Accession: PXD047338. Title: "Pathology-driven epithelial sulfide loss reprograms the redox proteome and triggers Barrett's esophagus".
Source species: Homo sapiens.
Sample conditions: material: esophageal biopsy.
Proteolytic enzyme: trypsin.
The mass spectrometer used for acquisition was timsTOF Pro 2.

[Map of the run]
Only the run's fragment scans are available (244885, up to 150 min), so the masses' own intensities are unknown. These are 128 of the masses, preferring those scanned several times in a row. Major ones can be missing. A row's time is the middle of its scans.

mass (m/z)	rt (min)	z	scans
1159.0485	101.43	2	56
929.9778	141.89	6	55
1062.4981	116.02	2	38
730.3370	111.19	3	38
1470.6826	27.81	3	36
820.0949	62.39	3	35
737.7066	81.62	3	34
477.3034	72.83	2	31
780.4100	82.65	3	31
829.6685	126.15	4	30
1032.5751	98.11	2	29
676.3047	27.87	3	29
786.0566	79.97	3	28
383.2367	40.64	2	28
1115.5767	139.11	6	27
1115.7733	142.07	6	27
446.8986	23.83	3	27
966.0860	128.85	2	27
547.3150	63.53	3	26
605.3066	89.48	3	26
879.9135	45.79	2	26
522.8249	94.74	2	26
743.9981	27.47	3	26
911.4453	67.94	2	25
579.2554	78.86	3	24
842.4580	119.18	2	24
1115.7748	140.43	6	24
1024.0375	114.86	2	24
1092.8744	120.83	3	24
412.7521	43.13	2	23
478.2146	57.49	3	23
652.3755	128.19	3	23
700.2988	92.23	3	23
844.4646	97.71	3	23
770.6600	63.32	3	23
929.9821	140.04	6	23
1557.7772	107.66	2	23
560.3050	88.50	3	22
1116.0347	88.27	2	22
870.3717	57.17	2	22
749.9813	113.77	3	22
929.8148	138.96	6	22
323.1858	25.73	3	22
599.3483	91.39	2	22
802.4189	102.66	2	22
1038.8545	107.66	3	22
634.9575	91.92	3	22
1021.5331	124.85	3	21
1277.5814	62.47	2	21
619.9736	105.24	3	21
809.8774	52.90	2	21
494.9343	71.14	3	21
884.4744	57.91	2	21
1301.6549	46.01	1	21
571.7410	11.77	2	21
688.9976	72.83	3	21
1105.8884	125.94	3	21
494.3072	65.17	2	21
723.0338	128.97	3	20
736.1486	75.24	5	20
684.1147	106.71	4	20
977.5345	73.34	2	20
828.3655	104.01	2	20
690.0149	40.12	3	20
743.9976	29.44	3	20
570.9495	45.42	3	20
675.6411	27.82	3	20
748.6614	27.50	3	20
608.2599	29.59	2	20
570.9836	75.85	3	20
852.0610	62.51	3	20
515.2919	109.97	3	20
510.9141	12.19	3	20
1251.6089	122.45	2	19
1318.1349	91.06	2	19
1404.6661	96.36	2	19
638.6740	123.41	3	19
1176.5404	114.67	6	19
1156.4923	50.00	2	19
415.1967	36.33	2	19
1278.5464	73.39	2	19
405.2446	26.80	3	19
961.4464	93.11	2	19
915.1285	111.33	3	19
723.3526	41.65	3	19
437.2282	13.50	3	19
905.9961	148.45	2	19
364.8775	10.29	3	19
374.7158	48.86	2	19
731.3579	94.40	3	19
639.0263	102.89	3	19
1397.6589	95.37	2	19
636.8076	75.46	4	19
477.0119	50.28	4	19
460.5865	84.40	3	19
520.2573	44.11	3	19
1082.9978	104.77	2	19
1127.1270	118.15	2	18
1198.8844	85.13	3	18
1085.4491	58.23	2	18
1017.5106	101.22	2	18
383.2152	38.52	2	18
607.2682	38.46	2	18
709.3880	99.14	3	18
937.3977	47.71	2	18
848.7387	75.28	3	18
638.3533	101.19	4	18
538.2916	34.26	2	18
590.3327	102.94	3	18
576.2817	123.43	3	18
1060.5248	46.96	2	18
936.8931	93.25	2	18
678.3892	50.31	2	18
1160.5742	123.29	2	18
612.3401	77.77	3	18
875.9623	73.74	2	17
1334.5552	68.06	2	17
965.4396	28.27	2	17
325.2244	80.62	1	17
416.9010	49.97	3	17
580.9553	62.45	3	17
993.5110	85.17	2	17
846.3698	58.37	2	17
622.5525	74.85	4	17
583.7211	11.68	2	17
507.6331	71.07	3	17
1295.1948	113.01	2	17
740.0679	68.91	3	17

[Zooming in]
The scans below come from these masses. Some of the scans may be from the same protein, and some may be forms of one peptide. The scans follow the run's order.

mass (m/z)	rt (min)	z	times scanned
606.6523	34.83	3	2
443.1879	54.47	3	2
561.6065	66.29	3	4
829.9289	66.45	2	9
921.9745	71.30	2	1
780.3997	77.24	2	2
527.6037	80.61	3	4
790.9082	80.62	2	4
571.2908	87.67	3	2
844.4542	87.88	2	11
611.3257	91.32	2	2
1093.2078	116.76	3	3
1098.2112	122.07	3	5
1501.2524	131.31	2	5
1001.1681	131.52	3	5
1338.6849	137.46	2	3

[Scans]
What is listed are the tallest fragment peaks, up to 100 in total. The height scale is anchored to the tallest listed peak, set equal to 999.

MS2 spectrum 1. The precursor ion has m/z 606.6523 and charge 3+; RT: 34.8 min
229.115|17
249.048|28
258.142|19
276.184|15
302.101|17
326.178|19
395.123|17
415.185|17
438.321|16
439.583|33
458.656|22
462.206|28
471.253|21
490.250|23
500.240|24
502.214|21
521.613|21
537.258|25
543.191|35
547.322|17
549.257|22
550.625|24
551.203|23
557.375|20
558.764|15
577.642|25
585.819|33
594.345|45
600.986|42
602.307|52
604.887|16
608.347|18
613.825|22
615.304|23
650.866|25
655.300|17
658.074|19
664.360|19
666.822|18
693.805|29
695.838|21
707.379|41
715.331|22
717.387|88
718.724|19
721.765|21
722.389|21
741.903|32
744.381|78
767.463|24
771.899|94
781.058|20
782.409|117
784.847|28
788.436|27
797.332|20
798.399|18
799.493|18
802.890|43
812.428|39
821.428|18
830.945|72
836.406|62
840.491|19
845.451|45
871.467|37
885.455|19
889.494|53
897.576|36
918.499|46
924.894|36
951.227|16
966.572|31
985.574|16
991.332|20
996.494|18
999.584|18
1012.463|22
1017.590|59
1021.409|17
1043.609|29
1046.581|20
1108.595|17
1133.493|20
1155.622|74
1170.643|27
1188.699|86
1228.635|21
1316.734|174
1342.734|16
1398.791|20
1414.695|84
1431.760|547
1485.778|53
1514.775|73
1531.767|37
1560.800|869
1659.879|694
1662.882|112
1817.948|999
Fragment annotation: y5+ at 549.257, y8+ +GK[Trimethyl]I at 889.494, y9+ +K at 1017.590, y11++ +GL at 594.345, y12+ +E at 1316.734, y13+ +D at 1431.760, y14+ +E at 1560.800, y15+ +V at 1659.879, y16+++ +A at 577.642, b3+ +SAV at 258.142, b5+ +ED at 502.214, b14+ at 1485.778, b16++ +AD at 836.406, y8-H2O+ at 871.467, y9-H2O+ at 999.584, y13-H2O++ at 707.379, y14-H2O++ at 771.899, y15-H2O++ at 821.428, precursor-NH3+++ at 600.986, precursor+ at 1817.948, internal-VE at 229.115
Candidates, best first: {"SAVEDEGLKGK[Trimethyl]ISEADK": "very likely, 85%", "other": "long shot, 15%"}

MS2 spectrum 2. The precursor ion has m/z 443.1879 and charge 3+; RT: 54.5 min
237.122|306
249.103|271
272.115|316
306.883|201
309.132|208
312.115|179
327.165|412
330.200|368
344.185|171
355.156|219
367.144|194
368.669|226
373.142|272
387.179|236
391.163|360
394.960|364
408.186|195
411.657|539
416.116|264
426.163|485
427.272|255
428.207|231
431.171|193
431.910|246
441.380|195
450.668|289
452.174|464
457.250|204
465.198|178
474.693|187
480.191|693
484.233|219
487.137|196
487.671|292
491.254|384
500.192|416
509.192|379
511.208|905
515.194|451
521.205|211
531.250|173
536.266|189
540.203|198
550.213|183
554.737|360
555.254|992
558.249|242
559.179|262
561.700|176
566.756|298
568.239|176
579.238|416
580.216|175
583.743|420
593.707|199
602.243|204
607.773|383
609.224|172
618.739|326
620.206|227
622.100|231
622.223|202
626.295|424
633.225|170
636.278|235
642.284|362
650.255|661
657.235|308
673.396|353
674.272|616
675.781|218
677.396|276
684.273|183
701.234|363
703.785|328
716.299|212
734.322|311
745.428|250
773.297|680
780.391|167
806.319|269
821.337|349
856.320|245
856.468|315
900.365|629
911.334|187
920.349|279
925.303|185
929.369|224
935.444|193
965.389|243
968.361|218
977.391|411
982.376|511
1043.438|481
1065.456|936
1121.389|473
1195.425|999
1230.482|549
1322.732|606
Fragment annotation: y3+ +NM[Oxidation]K at 408.186, y4+ +F at 555.254, y5+ +A at 626.295, y8++ +E[Cation:Al]SY at 515.194, b4+ at 452.174, b7+ +SYA at 773.297, y3-NH3+ at 391.163, y4-CH4SO+ at 491.254, y8-CH4SO+ at 965.389
Candidates, best first: {"NALESYAFNM[Oxidation]K and an aluminium ion in place of three protons (+23.958 Da), position not fixed by the fragments": "long shot, 30%", "other": "likely, 70%"}

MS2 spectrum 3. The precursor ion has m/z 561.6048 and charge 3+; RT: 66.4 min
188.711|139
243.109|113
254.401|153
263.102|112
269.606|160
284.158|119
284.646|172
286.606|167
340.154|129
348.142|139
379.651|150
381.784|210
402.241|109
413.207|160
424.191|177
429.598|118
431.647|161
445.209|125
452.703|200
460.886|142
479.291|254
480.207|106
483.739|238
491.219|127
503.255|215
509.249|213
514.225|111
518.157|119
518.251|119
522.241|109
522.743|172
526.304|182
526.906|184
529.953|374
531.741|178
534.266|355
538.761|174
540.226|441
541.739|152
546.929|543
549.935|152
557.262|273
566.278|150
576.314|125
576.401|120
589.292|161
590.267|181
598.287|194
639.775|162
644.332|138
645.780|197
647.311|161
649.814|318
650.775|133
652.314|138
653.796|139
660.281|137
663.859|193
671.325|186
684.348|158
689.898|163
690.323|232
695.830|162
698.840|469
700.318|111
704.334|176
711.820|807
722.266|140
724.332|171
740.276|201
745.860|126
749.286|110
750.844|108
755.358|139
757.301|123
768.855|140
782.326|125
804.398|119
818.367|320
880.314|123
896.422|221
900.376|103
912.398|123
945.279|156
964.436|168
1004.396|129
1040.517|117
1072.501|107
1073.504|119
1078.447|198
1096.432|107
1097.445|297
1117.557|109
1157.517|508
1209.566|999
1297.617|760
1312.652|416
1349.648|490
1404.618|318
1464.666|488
Fragment annotation: -
Candidates, best first: not identified

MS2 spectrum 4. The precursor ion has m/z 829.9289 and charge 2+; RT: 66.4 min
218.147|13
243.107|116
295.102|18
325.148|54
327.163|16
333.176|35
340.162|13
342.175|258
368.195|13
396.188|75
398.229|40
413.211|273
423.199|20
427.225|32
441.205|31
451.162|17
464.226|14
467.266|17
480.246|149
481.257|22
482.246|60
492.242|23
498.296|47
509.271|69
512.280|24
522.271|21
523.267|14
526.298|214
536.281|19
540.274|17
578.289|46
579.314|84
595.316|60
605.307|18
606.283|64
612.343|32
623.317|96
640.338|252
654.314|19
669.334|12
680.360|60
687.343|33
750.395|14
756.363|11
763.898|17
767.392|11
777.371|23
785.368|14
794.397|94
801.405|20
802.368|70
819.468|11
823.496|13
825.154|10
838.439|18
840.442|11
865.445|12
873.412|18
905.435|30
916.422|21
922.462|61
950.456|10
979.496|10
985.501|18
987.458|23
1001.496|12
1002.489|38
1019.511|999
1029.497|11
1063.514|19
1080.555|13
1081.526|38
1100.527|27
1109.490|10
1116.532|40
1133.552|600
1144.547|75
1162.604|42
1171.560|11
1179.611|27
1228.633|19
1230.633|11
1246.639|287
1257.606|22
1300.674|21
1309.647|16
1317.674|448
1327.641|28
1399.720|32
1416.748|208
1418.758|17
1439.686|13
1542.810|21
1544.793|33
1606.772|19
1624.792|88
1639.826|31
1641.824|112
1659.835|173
Fragment annotation: y2+ +AK at 218.147, y3+ +D at 333.176, y4+ +F at 480.246, y5+ +V at 579.314, y6+ +T at 680.360, y7+ +N at 794.397, y8+ +Q at 922.462, y9+ +P at 1019.511, y10+ +N at 1133.552, y11+ +L at 1246.639, y12+ +A at 1317.674, y13+ +V at 1416.748, y14+ +Q at 1544.793, b2+ +NQ at 243.107, b3+ +V at 342.175, b4+ +A at 413.211, b5+ +L at 526.298, b6+ +N at 640.338, b8+ +PQ at 865.445, b9+ +N at 979.496, b10+ +T at 1080.555, b11+ +V at 1179.611, y7-NH3+ at 777.371, y8-NH3+ at 905.435, y9-H2O+ at 1001.496, y9-NH3+ at 1002.489, y10-NH3+ at 1116.532, y11-H2O+ at 1228.633, y12-NH3+ at 1300.674, y13-NH3+ at 1399.720, y14-H2O++ at 763.898, b3-NH3+ at 325.148, b4-NH3+ at 396.188, b5-NH3+ at 509.271, b6-NH3+ at 623.317, b10-NH3+ at 1063.514, b11-NH3+ at 1162.604, b12-NH3+ at 1309.647, a6+ at 612.343, internal-NPQ at 340.162, internal-PQNT at 441.205, internal-PQNTV at 540.274, internal-PQNTVF at 687.343
Candidates, best first: {"NQVALNPQNTVFDAK": "near certain, 99%"}

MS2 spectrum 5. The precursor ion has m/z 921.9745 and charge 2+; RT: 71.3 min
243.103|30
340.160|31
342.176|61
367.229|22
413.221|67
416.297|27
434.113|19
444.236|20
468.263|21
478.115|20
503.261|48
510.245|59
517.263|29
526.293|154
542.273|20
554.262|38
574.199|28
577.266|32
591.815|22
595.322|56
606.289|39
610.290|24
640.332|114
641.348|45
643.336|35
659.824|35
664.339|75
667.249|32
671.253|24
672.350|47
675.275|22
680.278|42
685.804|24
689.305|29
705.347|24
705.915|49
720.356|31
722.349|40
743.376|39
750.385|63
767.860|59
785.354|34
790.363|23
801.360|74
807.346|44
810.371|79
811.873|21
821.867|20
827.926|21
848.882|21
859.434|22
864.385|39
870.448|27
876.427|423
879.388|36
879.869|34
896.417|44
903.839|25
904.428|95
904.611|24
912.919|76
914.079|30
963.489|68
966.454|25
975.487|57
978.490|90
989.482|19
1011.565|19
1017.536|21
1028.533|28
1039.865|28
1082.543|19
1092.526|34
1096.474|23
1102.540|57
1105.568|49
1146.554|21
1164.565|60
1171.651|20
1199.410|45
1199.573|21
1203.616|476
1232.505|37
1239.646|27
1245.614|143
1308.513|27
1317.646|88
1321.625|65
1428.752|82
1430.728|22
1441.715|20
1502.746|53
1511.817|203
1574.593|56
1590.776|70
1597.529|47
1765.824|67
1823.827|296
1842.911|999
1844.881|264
Compared with scan 4, this peptide measures about 184.09 Da heavier. The peaks in common include that scan's b2+, b3+, b4+, b5+ and b6+. Shifted by that mass: scan 4's y3+ to 517.263 (y4+ here), y4+ to 664.339 (y5+ here), y7+ to 978.490 (y8+ here), y9+ to 1203.616 (y10+ here), y10+ to 1317.646 (y11+ here).
Fragment annotation: y4+ at 517.263, y5+ +F at 664.339, y8+ +NTV at 978.490, y10+ +PQ at 1203.616, y11+ +N at 1317.646, y12+ +L at 1430.728, b2+ +NQ at 243.103, b3+ +V at 342.176, b4+ +A at 413.221, b5+ +L at 526.293, b6+ +N at 640.332, b13+ at 1441.715, b7-NH3+ at 720.356
Candidates, best first: {"NQVALNPQNTVFDAK[Formyl]R": "very likely, 85%", "other": "long shot, 15%"}

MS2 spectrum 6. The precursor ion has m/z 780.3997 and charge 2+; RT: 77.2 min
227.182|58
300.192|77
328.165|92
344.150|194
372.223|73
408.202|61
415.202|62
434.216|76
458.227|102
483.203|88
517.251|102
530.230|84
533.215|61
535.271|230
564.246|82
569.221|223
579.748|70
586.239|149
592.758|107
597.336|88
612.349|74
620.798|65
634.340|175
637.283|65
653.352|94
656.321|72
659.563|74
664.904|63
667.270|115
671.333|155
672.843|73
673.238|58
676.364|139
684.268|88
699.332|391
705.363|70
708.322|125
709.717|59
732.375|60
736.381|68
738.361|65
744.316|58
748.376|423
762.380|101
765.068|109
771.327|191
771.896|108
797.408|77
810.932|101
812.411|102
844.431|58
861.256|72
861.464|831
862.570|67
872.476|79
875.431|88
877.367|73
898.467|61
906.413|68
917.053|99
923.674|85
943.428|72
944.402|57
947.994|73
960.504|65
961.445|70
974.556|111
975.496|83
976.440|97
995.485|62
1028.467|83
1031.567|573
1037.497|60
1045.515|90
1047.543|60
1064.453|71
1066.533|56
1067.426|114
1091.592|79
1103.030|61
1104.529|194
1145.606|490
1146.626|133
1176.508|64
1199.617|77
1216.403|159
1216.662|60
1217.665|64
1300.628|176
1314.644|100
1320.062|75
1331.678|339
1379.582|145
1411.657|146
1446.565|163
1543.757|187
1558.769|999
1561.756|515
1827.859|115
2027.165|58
Fragment annotation: y4+ at 434.216, y5+ +T at 535.271, y6+ +V at 634.340, y7+ +N at 748.376, y8+ +L at 861.464, y9+ +I at 974.556, y10+ +G at 1031.567, y11+ +N at 1145.606, y12+ +A at 1216.662, y13+ +D at 1331.678, b3+ +DID at 344.150, b6+ +ANG at 586.239, b7+ +I at 699.332, b8+ +L at 812.411, y8-NH3+ at 844.431, y12-NH3+ at 1199.617, y13-NH3+ at 1314.644, b6-NH3+ at 569.221, a7+ at 671.333, precursor-NH3++ at 771.896, y12+ isotope at 1217.665
Candidates, best first: {"DIDANGILNVTATDK": "near certain, 99%"}

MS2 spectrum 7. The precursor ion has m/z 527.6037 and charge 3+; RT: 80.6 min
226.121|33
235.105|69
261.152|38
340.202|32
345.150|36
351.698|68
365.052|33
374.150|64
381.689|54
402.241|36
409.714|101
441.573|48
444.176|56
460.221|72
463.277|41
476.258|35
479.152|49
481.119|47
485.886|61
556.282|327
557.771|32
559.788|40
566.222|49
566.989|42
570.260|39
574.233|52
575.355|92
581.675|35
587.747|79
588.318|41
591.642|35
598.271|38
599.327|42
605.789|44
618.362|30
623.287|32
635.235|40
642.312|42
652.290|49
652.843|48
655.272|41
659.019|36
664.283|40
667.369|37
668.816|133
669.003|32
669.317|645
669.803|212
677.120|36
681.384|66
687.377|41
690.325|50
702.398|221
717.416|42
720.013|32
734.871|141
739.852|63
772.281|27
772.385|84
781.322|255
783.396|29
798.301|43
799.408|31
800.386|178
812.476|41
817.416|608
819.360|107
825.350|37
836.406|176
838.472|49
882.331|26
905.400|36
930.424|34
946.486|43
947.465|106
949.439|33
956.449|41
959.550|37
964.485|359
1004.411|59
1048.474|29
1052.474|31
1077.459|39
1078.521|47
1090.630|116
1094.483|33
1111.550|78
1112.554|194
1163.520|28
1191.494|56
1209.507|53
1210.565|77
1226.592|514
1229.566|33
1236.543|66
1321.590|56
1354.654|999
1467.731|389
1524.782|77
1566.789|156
Fragment annotation: y2+ +NK at 261.152, y6+ at 702.398, y6++ at 351.698, y7+ +N[Deamidated] at 817.416, y8+ +F at 964.485, y9+ +F at 1111.550, y9++ at 556.282, y10+ +D at 1226.592, y11+ +Q at 1354.654, y12+ +L at 1467.731, y7-H2O+ at 799.408, y7-NH3+ at 800.386, y8-H2O+ at 946.486, y8-NH3+ at 947.465, y11-H2O++ at 668.816, y11-NH3++ at 669.317, b5-H2O+ at 599.327
Candidates, best first: {"LLQDFFN[Deamidated]GRDLNK": "near certain, 99%"}

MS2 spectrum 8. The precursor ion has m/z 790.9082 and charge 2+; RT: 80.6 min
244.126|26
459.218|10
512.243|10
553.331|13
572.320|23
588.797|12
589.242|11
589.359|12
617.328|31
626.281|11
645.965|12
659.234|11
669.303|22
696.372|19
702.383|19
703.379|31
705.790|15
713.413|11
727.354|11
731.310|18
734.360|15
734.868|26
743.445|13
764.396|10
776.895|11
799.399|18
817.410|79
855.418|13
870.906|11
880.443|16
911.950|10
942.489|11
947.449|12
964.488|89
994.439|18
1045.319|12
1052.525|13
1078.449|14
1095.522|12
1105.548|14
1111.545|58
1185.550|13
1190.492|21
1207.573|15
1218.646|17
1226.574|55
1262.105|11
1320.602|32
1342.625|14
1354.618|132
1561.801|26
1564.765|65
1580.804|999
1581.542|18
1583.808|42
The same neutral mass as scan 7, at another charge and at about the same time. Recurring here: scan 7's y6+, y7+, y8+, y9+ and y10+.
Fragment annotation: y6+ at 702.383, y7+ +N[Deamidated] at 817.410, y8+ +F at 964.488, y9+ +F at 1111.545, y10+ +D at 1226.574, y11+ +Q at 1354.618, y12++ +L at 734.360, b5+ at 617.328, b6+ +F at 764.396, b10+ at 1207.573, y2-NH3+ at 244.126, y7-H2O+ at 799.399, y8-NH3+ at 947.449, y11-NH3++ at 669.303, precursor+ at 1580.804, y12++ isotope at 734.868
Candidates, best first: {"LLQDFFN[Deamidated]GRDLNK": "likely, 80%", "LLQDFFNGR[Deamidated]DLNK": "long shot, 10%"}
The doubt is over which residue is modified.

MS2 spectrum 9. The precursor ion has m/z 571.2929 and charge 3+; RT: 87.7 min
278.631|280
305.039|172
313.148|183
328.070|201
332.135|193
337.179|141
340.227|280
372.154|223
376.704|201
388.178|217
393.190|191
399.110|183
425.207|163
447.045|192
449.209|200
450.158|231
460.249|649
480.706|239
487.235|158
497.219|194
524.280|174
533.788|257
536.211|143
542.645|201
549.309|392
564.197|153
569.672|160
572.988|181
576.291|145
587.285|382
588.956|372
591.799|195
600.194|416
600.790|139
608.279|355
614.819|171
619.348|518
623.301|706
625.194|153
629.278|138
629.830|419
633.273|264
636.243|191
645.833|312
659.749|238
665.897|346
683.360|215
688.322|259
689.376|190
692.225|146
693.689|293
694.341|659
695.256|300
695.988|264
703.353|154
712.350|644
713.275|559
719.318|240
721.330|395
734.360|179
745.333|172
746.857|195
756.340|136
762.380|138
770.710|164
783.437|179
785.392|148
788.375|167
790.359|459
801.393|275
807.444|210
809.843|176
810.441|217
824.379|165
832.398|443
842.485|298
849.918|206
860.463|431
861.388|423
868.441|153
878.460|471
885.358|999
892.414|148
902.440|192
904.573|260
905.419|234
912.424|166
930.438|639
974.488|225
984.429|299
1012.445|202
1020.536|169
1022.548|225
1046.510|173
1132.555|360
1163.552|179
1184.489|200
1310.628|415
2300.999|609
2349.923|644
Fragment annotation: y4+ at 460.249, y5+ +Y at 623.301, y6+ +A at 694.341, y8+ +AI at 878.460, y10+ +AA at 1020.536, b9+ at 905.419, y8-H2O+ at 860.463, b7-H2O+ at 745.333
Candidates, best first: {"IINEPTAAAIAYGLDR with an aluminium ion in place of three protons (+23.958 Da); the site is not settled": "toss-up, 40%", "other": "toss-up, 60%"}

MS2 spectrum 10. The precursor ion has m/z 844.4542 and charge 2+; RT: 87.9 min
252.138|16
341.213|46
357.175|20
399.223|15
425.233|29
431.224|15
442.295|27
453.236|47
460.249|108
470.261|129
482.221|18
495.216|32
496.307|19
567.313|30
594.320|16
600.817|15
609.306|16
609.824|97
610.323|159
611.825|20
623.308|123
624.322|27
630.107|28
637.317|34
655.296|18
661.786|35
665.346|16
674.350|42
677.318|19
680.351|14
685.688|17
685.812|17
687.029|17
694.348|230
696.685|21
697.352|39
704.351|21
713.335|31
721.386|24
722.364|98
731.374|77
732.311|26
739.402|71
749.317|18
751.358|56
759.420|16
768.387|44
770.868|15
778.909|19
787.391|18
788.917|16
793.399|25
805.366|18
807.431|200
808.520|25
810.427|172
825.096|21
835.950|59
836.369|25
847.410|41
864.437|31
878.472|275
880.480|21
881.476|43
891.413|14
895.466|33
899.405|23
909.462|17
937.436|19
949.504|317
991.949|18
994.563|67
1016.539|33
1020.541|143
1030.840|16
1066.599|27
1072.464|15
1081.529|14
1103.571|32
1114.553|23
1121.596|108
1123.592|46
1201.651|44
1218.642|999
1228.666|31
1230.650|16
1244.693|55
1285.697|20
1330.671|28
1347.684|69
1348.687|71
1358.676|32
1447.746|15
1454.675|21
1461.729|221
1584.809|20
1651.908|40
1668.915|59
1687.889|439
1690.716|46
Fragment annotation: y4+ at 460.249, y5+ +Y at 623.308, y6+ +A at 694.348, y7+ +I at 807.431, y8+ +A at 878.472, y9+ +A at 949.504, y10+ +A at 1020.541, y11+ +T at 1121.596, y12+ +P at 1218.642, y12++ at 609.824, y13+ +E at 1347.684, y13++ at 674.350, y14+ +N at 1461.729, y14++ at 731.374, b3+ +IIN at 341.213, b4+ +E at 470.261, b5+ +P at 567.313, b7+ +TA at 739.402, b8+ +A at 810.427, b9+ +A at 881.476, b10+ +I at 994.563, b12+ +AY at 1228.666, b13+ +G at 1285.697, y6-NH3+ at 677.318, y8-NH3++ at 431.224, y11-H2O+ at 1103.571, y12-H2O++ at 600.817, y13-NH3+ at 1330.671, y13-H2O++ at 665.346, y15-H2O++ at 778.909, b4-NH3+ at 453.236, b7-H2O+ at 721.386, b7-NH3+ at 722.364, b8-NH3+ at 793.399, b9-NH3+ at 864.437, precursor-NH3++ at 835.950, precursor+ at 1687.889, internal-INE at 357.175, y13+ isotope at 1348.687
Candidates, best first: {"IINEPTAAAIAYGLDR": "near certain, 99%"}

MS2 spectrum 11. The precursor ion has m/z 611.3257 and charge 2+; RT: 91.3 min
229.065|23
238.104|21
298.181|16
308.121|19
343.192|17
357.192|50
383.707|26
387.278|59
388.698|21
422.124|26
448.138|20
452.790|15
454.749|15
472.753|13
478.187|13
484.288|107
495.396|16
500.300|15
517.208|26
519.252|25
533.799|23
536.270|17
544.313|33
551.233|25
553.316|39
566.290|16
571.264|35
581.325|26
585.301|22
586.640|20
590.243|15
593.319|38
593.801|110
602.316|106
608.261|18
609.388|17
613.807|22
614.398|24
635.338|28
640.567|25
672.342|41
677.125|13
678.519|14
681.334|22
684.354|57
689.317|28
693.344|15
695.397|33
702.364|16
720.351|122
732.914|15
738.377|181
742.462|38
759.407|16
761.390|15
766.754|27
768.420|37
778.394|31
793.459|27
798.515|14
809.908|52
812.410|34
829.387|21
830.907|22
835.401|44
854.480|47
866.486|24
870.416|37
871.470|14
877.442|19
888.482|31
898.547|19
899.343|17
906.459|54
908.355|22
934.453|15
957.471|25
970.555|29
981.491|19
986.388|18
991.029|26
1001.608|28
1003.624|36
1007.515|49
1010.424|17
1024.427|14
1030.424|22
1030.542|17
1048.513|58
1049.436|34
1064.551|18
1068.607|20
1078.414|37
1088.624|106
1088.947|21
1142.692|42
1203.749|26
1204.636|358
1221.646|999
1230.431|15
Fragment annotation: -
Candidates, best first: unknown

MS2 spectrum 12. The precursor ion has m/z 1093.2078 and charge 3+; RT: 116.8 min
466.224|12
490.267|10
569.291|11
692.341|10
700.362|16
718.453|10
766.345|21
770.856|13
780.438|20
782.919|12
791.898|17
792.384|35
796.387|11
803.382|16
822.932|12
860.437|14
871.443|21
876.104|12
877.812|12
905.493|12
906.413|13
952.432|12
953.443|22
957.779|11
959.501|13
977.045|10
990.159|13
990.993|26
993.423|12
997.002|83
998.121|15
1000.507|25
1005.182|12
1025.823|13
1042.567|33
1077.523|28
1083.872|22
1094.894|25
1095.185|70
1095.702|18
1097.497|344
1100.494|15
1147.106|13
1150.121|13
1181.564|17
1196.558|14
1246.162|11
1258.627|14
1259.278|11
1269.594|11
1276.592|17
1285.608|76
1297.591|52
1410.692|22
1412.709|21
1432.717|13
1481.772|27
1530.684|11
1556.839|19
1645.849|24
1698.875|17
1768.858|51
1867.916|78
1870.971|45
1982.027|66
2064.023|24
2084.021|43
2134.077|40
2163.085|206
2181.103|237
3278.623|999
Fragment annotation: y6+ at 766.345, y9+ +PAY at 1097.497, y10+ +V at 1196.558, y12+ +IT at 1410.692, y18++ at 997.002, b8+ at 952.432, b11+ +LGY at 1285.608, b14++ +PVT at 791.898, b16+ +N[Deamidated]A at 1768.858, b17+ +V at 1867.916, b18++ +I at 990.993, b20+ +TV at 2181.103, b19-H2O+ at 2064.023, b20-H2O+ at 2163.085
Candidates, best first: {"M[Oxidation]KEIAEAYLGYPVTN[Deamidated]AVITVPAYFNDSQR": "likely, 80%", "other": "long shot, 20%"}

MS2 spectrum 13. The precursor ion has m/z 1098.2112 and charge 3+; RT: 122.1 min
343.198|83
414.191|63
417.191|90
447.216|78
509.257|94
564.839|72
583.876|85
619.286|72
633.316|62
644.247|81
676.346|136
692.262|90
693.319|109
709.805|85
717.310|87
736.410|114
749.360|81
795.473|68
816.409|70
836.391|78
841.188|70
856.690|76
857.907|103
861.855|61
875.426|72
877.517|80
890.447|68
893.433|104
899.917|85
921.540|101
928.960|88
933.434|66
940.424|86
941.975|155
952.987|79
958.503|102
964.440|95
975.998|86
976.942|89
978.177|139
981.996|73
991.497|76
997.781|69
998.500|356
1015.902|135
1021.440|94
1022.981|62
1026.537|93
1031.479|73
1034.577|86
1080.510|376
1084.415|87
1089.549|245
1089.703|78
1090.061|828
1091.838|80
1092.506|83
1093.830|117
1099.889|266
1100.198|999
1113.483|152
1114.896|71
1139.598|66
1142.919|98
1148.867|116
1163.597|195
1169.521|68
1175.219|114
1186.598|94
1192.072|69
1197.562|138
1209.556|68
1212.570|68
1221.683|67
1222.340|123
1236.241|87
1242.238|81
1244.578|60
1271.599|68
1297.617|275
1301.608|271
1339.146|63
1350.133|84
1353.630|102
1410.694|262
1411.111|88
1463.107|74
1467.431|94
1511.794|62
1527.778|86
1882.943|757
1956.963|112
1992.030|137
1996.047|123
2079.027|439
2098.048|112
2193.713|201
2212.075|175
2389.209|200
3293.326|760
Fragment annotation: y5+ at 619.286, y11+ at 1297.617, y12+ +I at 1410.694, y18+ at 1992.030, y20+ +GY at 2212.075, b11+ at 1301.608, b13++ +PV at 749.360, b17+ at 1882.943, b17++ at 941.975, b18+ +I at 1996.047, b18++ at 998.500, b6-NH3+ at 717.310, b19-H2O+ at 2079.027, b20-H2O++ at 1089.549, b20-NH3++ at 1090.061
Candidates, best first: {"M[Dioxidation]KEIAEAYLGYPVTNAVITVPAYFNDSQR": "long shot, 35%", "other": "likely, 65%"}

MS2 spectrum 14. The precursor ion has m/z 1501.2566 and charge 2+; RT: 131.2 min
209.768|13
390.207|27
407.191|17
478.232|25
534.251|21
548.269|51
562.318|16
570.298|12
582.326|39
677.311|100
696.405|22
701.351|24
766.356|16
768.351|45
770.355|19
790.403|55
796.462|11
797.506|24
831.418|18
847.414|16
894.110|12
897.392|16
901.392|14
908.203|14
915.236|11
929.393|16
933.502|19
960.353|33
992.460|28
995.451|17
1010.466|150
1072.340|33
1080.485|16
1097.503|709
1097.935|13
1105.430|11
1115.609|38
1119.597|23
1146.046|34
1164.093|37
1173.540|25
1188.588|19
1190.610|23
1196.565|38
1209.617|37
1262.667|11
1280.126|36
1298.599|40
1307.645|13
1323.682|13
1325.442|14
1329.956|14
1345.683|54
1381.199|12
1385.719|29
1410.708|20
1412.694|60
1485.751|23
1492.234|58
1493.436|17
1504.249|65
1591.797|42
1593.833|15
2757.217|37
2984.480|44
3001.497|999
Fragment annotation: y3+ +SQR at 390.207, y6+ +FND at 766.356, y7+ +Y at 929.393, y9+ +PA at 1097.503, y10+ +V at 1196.565, y12+ +IT at 1410.708, y23++ at 1280.126, b6+ at 677.311, b7+ +L at 790.403, b8+ +G at 847.414, b9+ +Y at 1010.466, b12+ +PVT at 1307.645, b15+ +NAV at 1591.797, y9-NH3+ at 1080.485, b9-H2O+ at 992.460, b11-H2O+ at 1188.588, precursor-H2O++ at 1492.234, precursor+ at 3001.497, internal-PVTNAV at 582.326
Candidates, best first: {"EIAEAYLGYPVTNAVITVPAYFNDSQR": "very likely, 90%"}

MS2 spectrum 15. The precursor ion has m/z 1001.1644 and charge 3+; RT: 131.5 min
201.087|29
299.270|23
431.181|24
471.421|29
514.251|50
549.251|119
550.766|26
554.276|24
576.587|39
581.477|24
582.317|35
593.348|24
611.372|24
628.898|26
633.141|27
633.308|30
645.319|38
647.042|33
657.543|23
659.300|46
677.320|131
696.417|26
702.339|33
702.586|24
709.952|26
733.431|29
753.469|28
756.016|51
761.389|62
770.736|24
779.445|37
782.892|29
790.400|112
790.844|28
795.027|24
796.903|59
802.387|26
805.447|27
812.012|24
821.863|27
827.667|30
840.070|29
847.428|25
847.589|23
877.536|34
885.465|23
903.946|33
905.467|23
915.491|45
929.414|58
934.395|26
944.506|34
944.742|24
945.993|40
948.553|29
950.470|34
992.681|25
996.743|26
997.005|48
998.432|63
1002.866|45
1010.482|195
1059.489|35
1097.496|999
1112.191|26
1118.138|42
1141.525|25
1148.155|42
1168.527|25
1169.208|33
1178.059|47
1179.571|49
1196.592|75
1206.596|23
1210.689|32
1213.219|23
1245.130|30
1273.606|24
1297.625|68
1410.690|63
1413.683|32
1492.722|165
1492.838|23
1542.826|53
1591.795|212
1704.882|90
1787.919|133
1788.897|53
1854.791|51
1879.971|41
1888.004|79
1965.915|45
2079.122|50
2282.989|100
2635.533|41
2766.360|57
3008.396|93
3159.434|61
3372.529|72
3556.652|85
The same neutral mass as scan 14, at another charge and at about the same time. Shared peaks include scan 14's b6+, b7+, b8+, b9+, b15+, y7+, y9+ and y12+.
Fragment annotation: y7+ at 929.414, y9+ +PA at 1097.496, y9++ at 549.251, y10+ +V at 1196.592, y11+ +T at 1297.625, y12+ +I at 1410.690, b5+ at 514.251, b6+ +Y at 677.320, b7+ +L at 790.400, b8+ +G at 847.428, b9+ +Y at 1010.482, b11+ +PV at 1206.596, b14+ +TNA at 1492.722, b15+ +V at 1591.795, b16+ +I at 1704.882, b6-H2O+ at 659.300, b17-H2O+ at 1787.919, b17-NH3+ at 1788.897, b18-NH3+ at 1888.004, internal-AE at 201.087
Candidates, best first: {"EIAEAYLGYPVTNAVITVPAYFNDSQR": "very likely, 90%"}

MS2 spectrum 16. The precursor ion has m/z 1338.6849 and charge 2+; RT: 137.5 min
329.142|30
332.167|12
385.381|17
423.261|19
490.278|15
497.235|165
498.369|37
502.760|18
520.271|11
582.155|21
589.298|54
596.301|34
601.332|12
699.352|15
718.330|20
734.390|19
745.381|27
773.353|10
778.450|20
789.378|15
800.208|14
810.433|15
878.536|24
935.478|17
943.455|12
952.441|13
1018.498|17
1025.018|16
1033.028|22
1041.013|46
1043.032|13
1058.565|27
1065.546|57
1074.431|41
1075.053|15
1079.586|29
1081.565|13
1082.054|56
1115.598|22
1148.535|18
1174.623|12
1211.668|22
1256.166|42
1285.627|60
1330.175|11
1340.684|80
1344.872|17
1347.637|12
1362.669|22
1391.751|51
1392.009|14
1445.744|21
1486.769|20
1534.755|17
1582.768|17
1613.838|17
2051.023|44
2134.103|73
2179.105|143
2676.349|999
Fragment annotation: y4+ at 497.235, y5+ +V at 596.301, y7+ +IT at 810.433, y13+ at 1391.751, b5+ at 589.298, b6+ +E at 718.330, b7+ +A at 789.378, b8+ +Y at 952.441, b9+ +L at 1065.546, b11+ +GY at 1285.627, b14+ +PVT at 1582.768, b22++ at 1174.623, b23++ +Y at 1256.166, b20-H2O++ at 1081.565, b20-NH3++ at 1082.054, precursor-NH3++ at 1330.175, precursor+ at 2676.349
Candidates, best first: {"M[Oxidation]KEIAEAYLGYPVTNAVITVPAYF": "near certain, 99%"}

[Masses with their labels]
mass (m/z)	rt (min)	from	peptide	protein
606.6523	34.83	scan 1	SAVEDEGLKGK[Trimethyl]ISEADK	HSPA1A
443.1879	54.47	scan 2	NALESYAFNM[Oxidation]K and an aluminium ion in place of three protons (+23.958 Da), position not fixed by the fragments (only a guess)	HSPA1A (or a close relative), if the peptide is right
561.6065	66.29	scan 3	unassigned	-
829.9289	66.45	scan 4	NQVALNPQNTVFDAK	HSPA1A
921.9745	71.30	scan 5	NQVALNPQNTVFDAK[Formyl]R	HSPA1A
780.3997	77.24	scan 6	DIDANGILNVTATDK	HSPA1A (or a close relative)
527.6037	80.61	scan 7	LLQDFFN[Deamidated]GRDLNK	HSPA1A
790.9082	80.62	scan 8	LLQDFFN[Deamidated]GRDLNK (site uncertain)	HSPA1A
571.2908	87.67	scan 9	IINEPTAAAIAYGLDR and an aluminium ion in place of three protons (+23.958 Da), position not fixed by the fragments (only a guess)	HSPA1A (or a close relative), if the peptide is right
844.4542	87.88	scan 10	IINEPTAAAIAYGLDR	HSPA1A (or a close relative)
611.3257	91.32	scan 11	unassigned	-
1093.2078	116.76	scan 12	M[Oxidation]KEIAEAYLGYPVTN[Deamidated]AVITVPAYFNDSQR (uncertain)	HSPA1A, if the peptide is right
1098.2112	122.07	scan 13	M[Dioxidation]KEIAEAYLGYPVTNAVITVPAYFNDSQR (only a guess)	HSPA1A, if the peptide is right
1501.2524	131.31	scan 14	EIAEAYLGYPVTNAVITVPAYFNDSQR	HSPA1A
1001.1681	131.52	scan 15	EIAEAYLGYPVTNAVITVPAYFNDSQR	HSPA1A
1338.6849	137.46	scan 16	M[Oxidation]KEIAEAYLGYPVTNAVITVPAYF	HSPA1A

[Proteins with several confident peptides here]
- Scans 1, 4, 5, 6, 7, 8, 10, 14, 15 and 16: 8 peptides of Heat shock 70 kDa protein 1A (HSPA1A, P0DMV8). These scans cover residues 57-72, 127-155, 172-187, 349-361, 479-493 and 551-567 of its 641 residues. 2 of the peptides could also come from a close relative. Scans 2, 9, 12 and 13 may belong here too.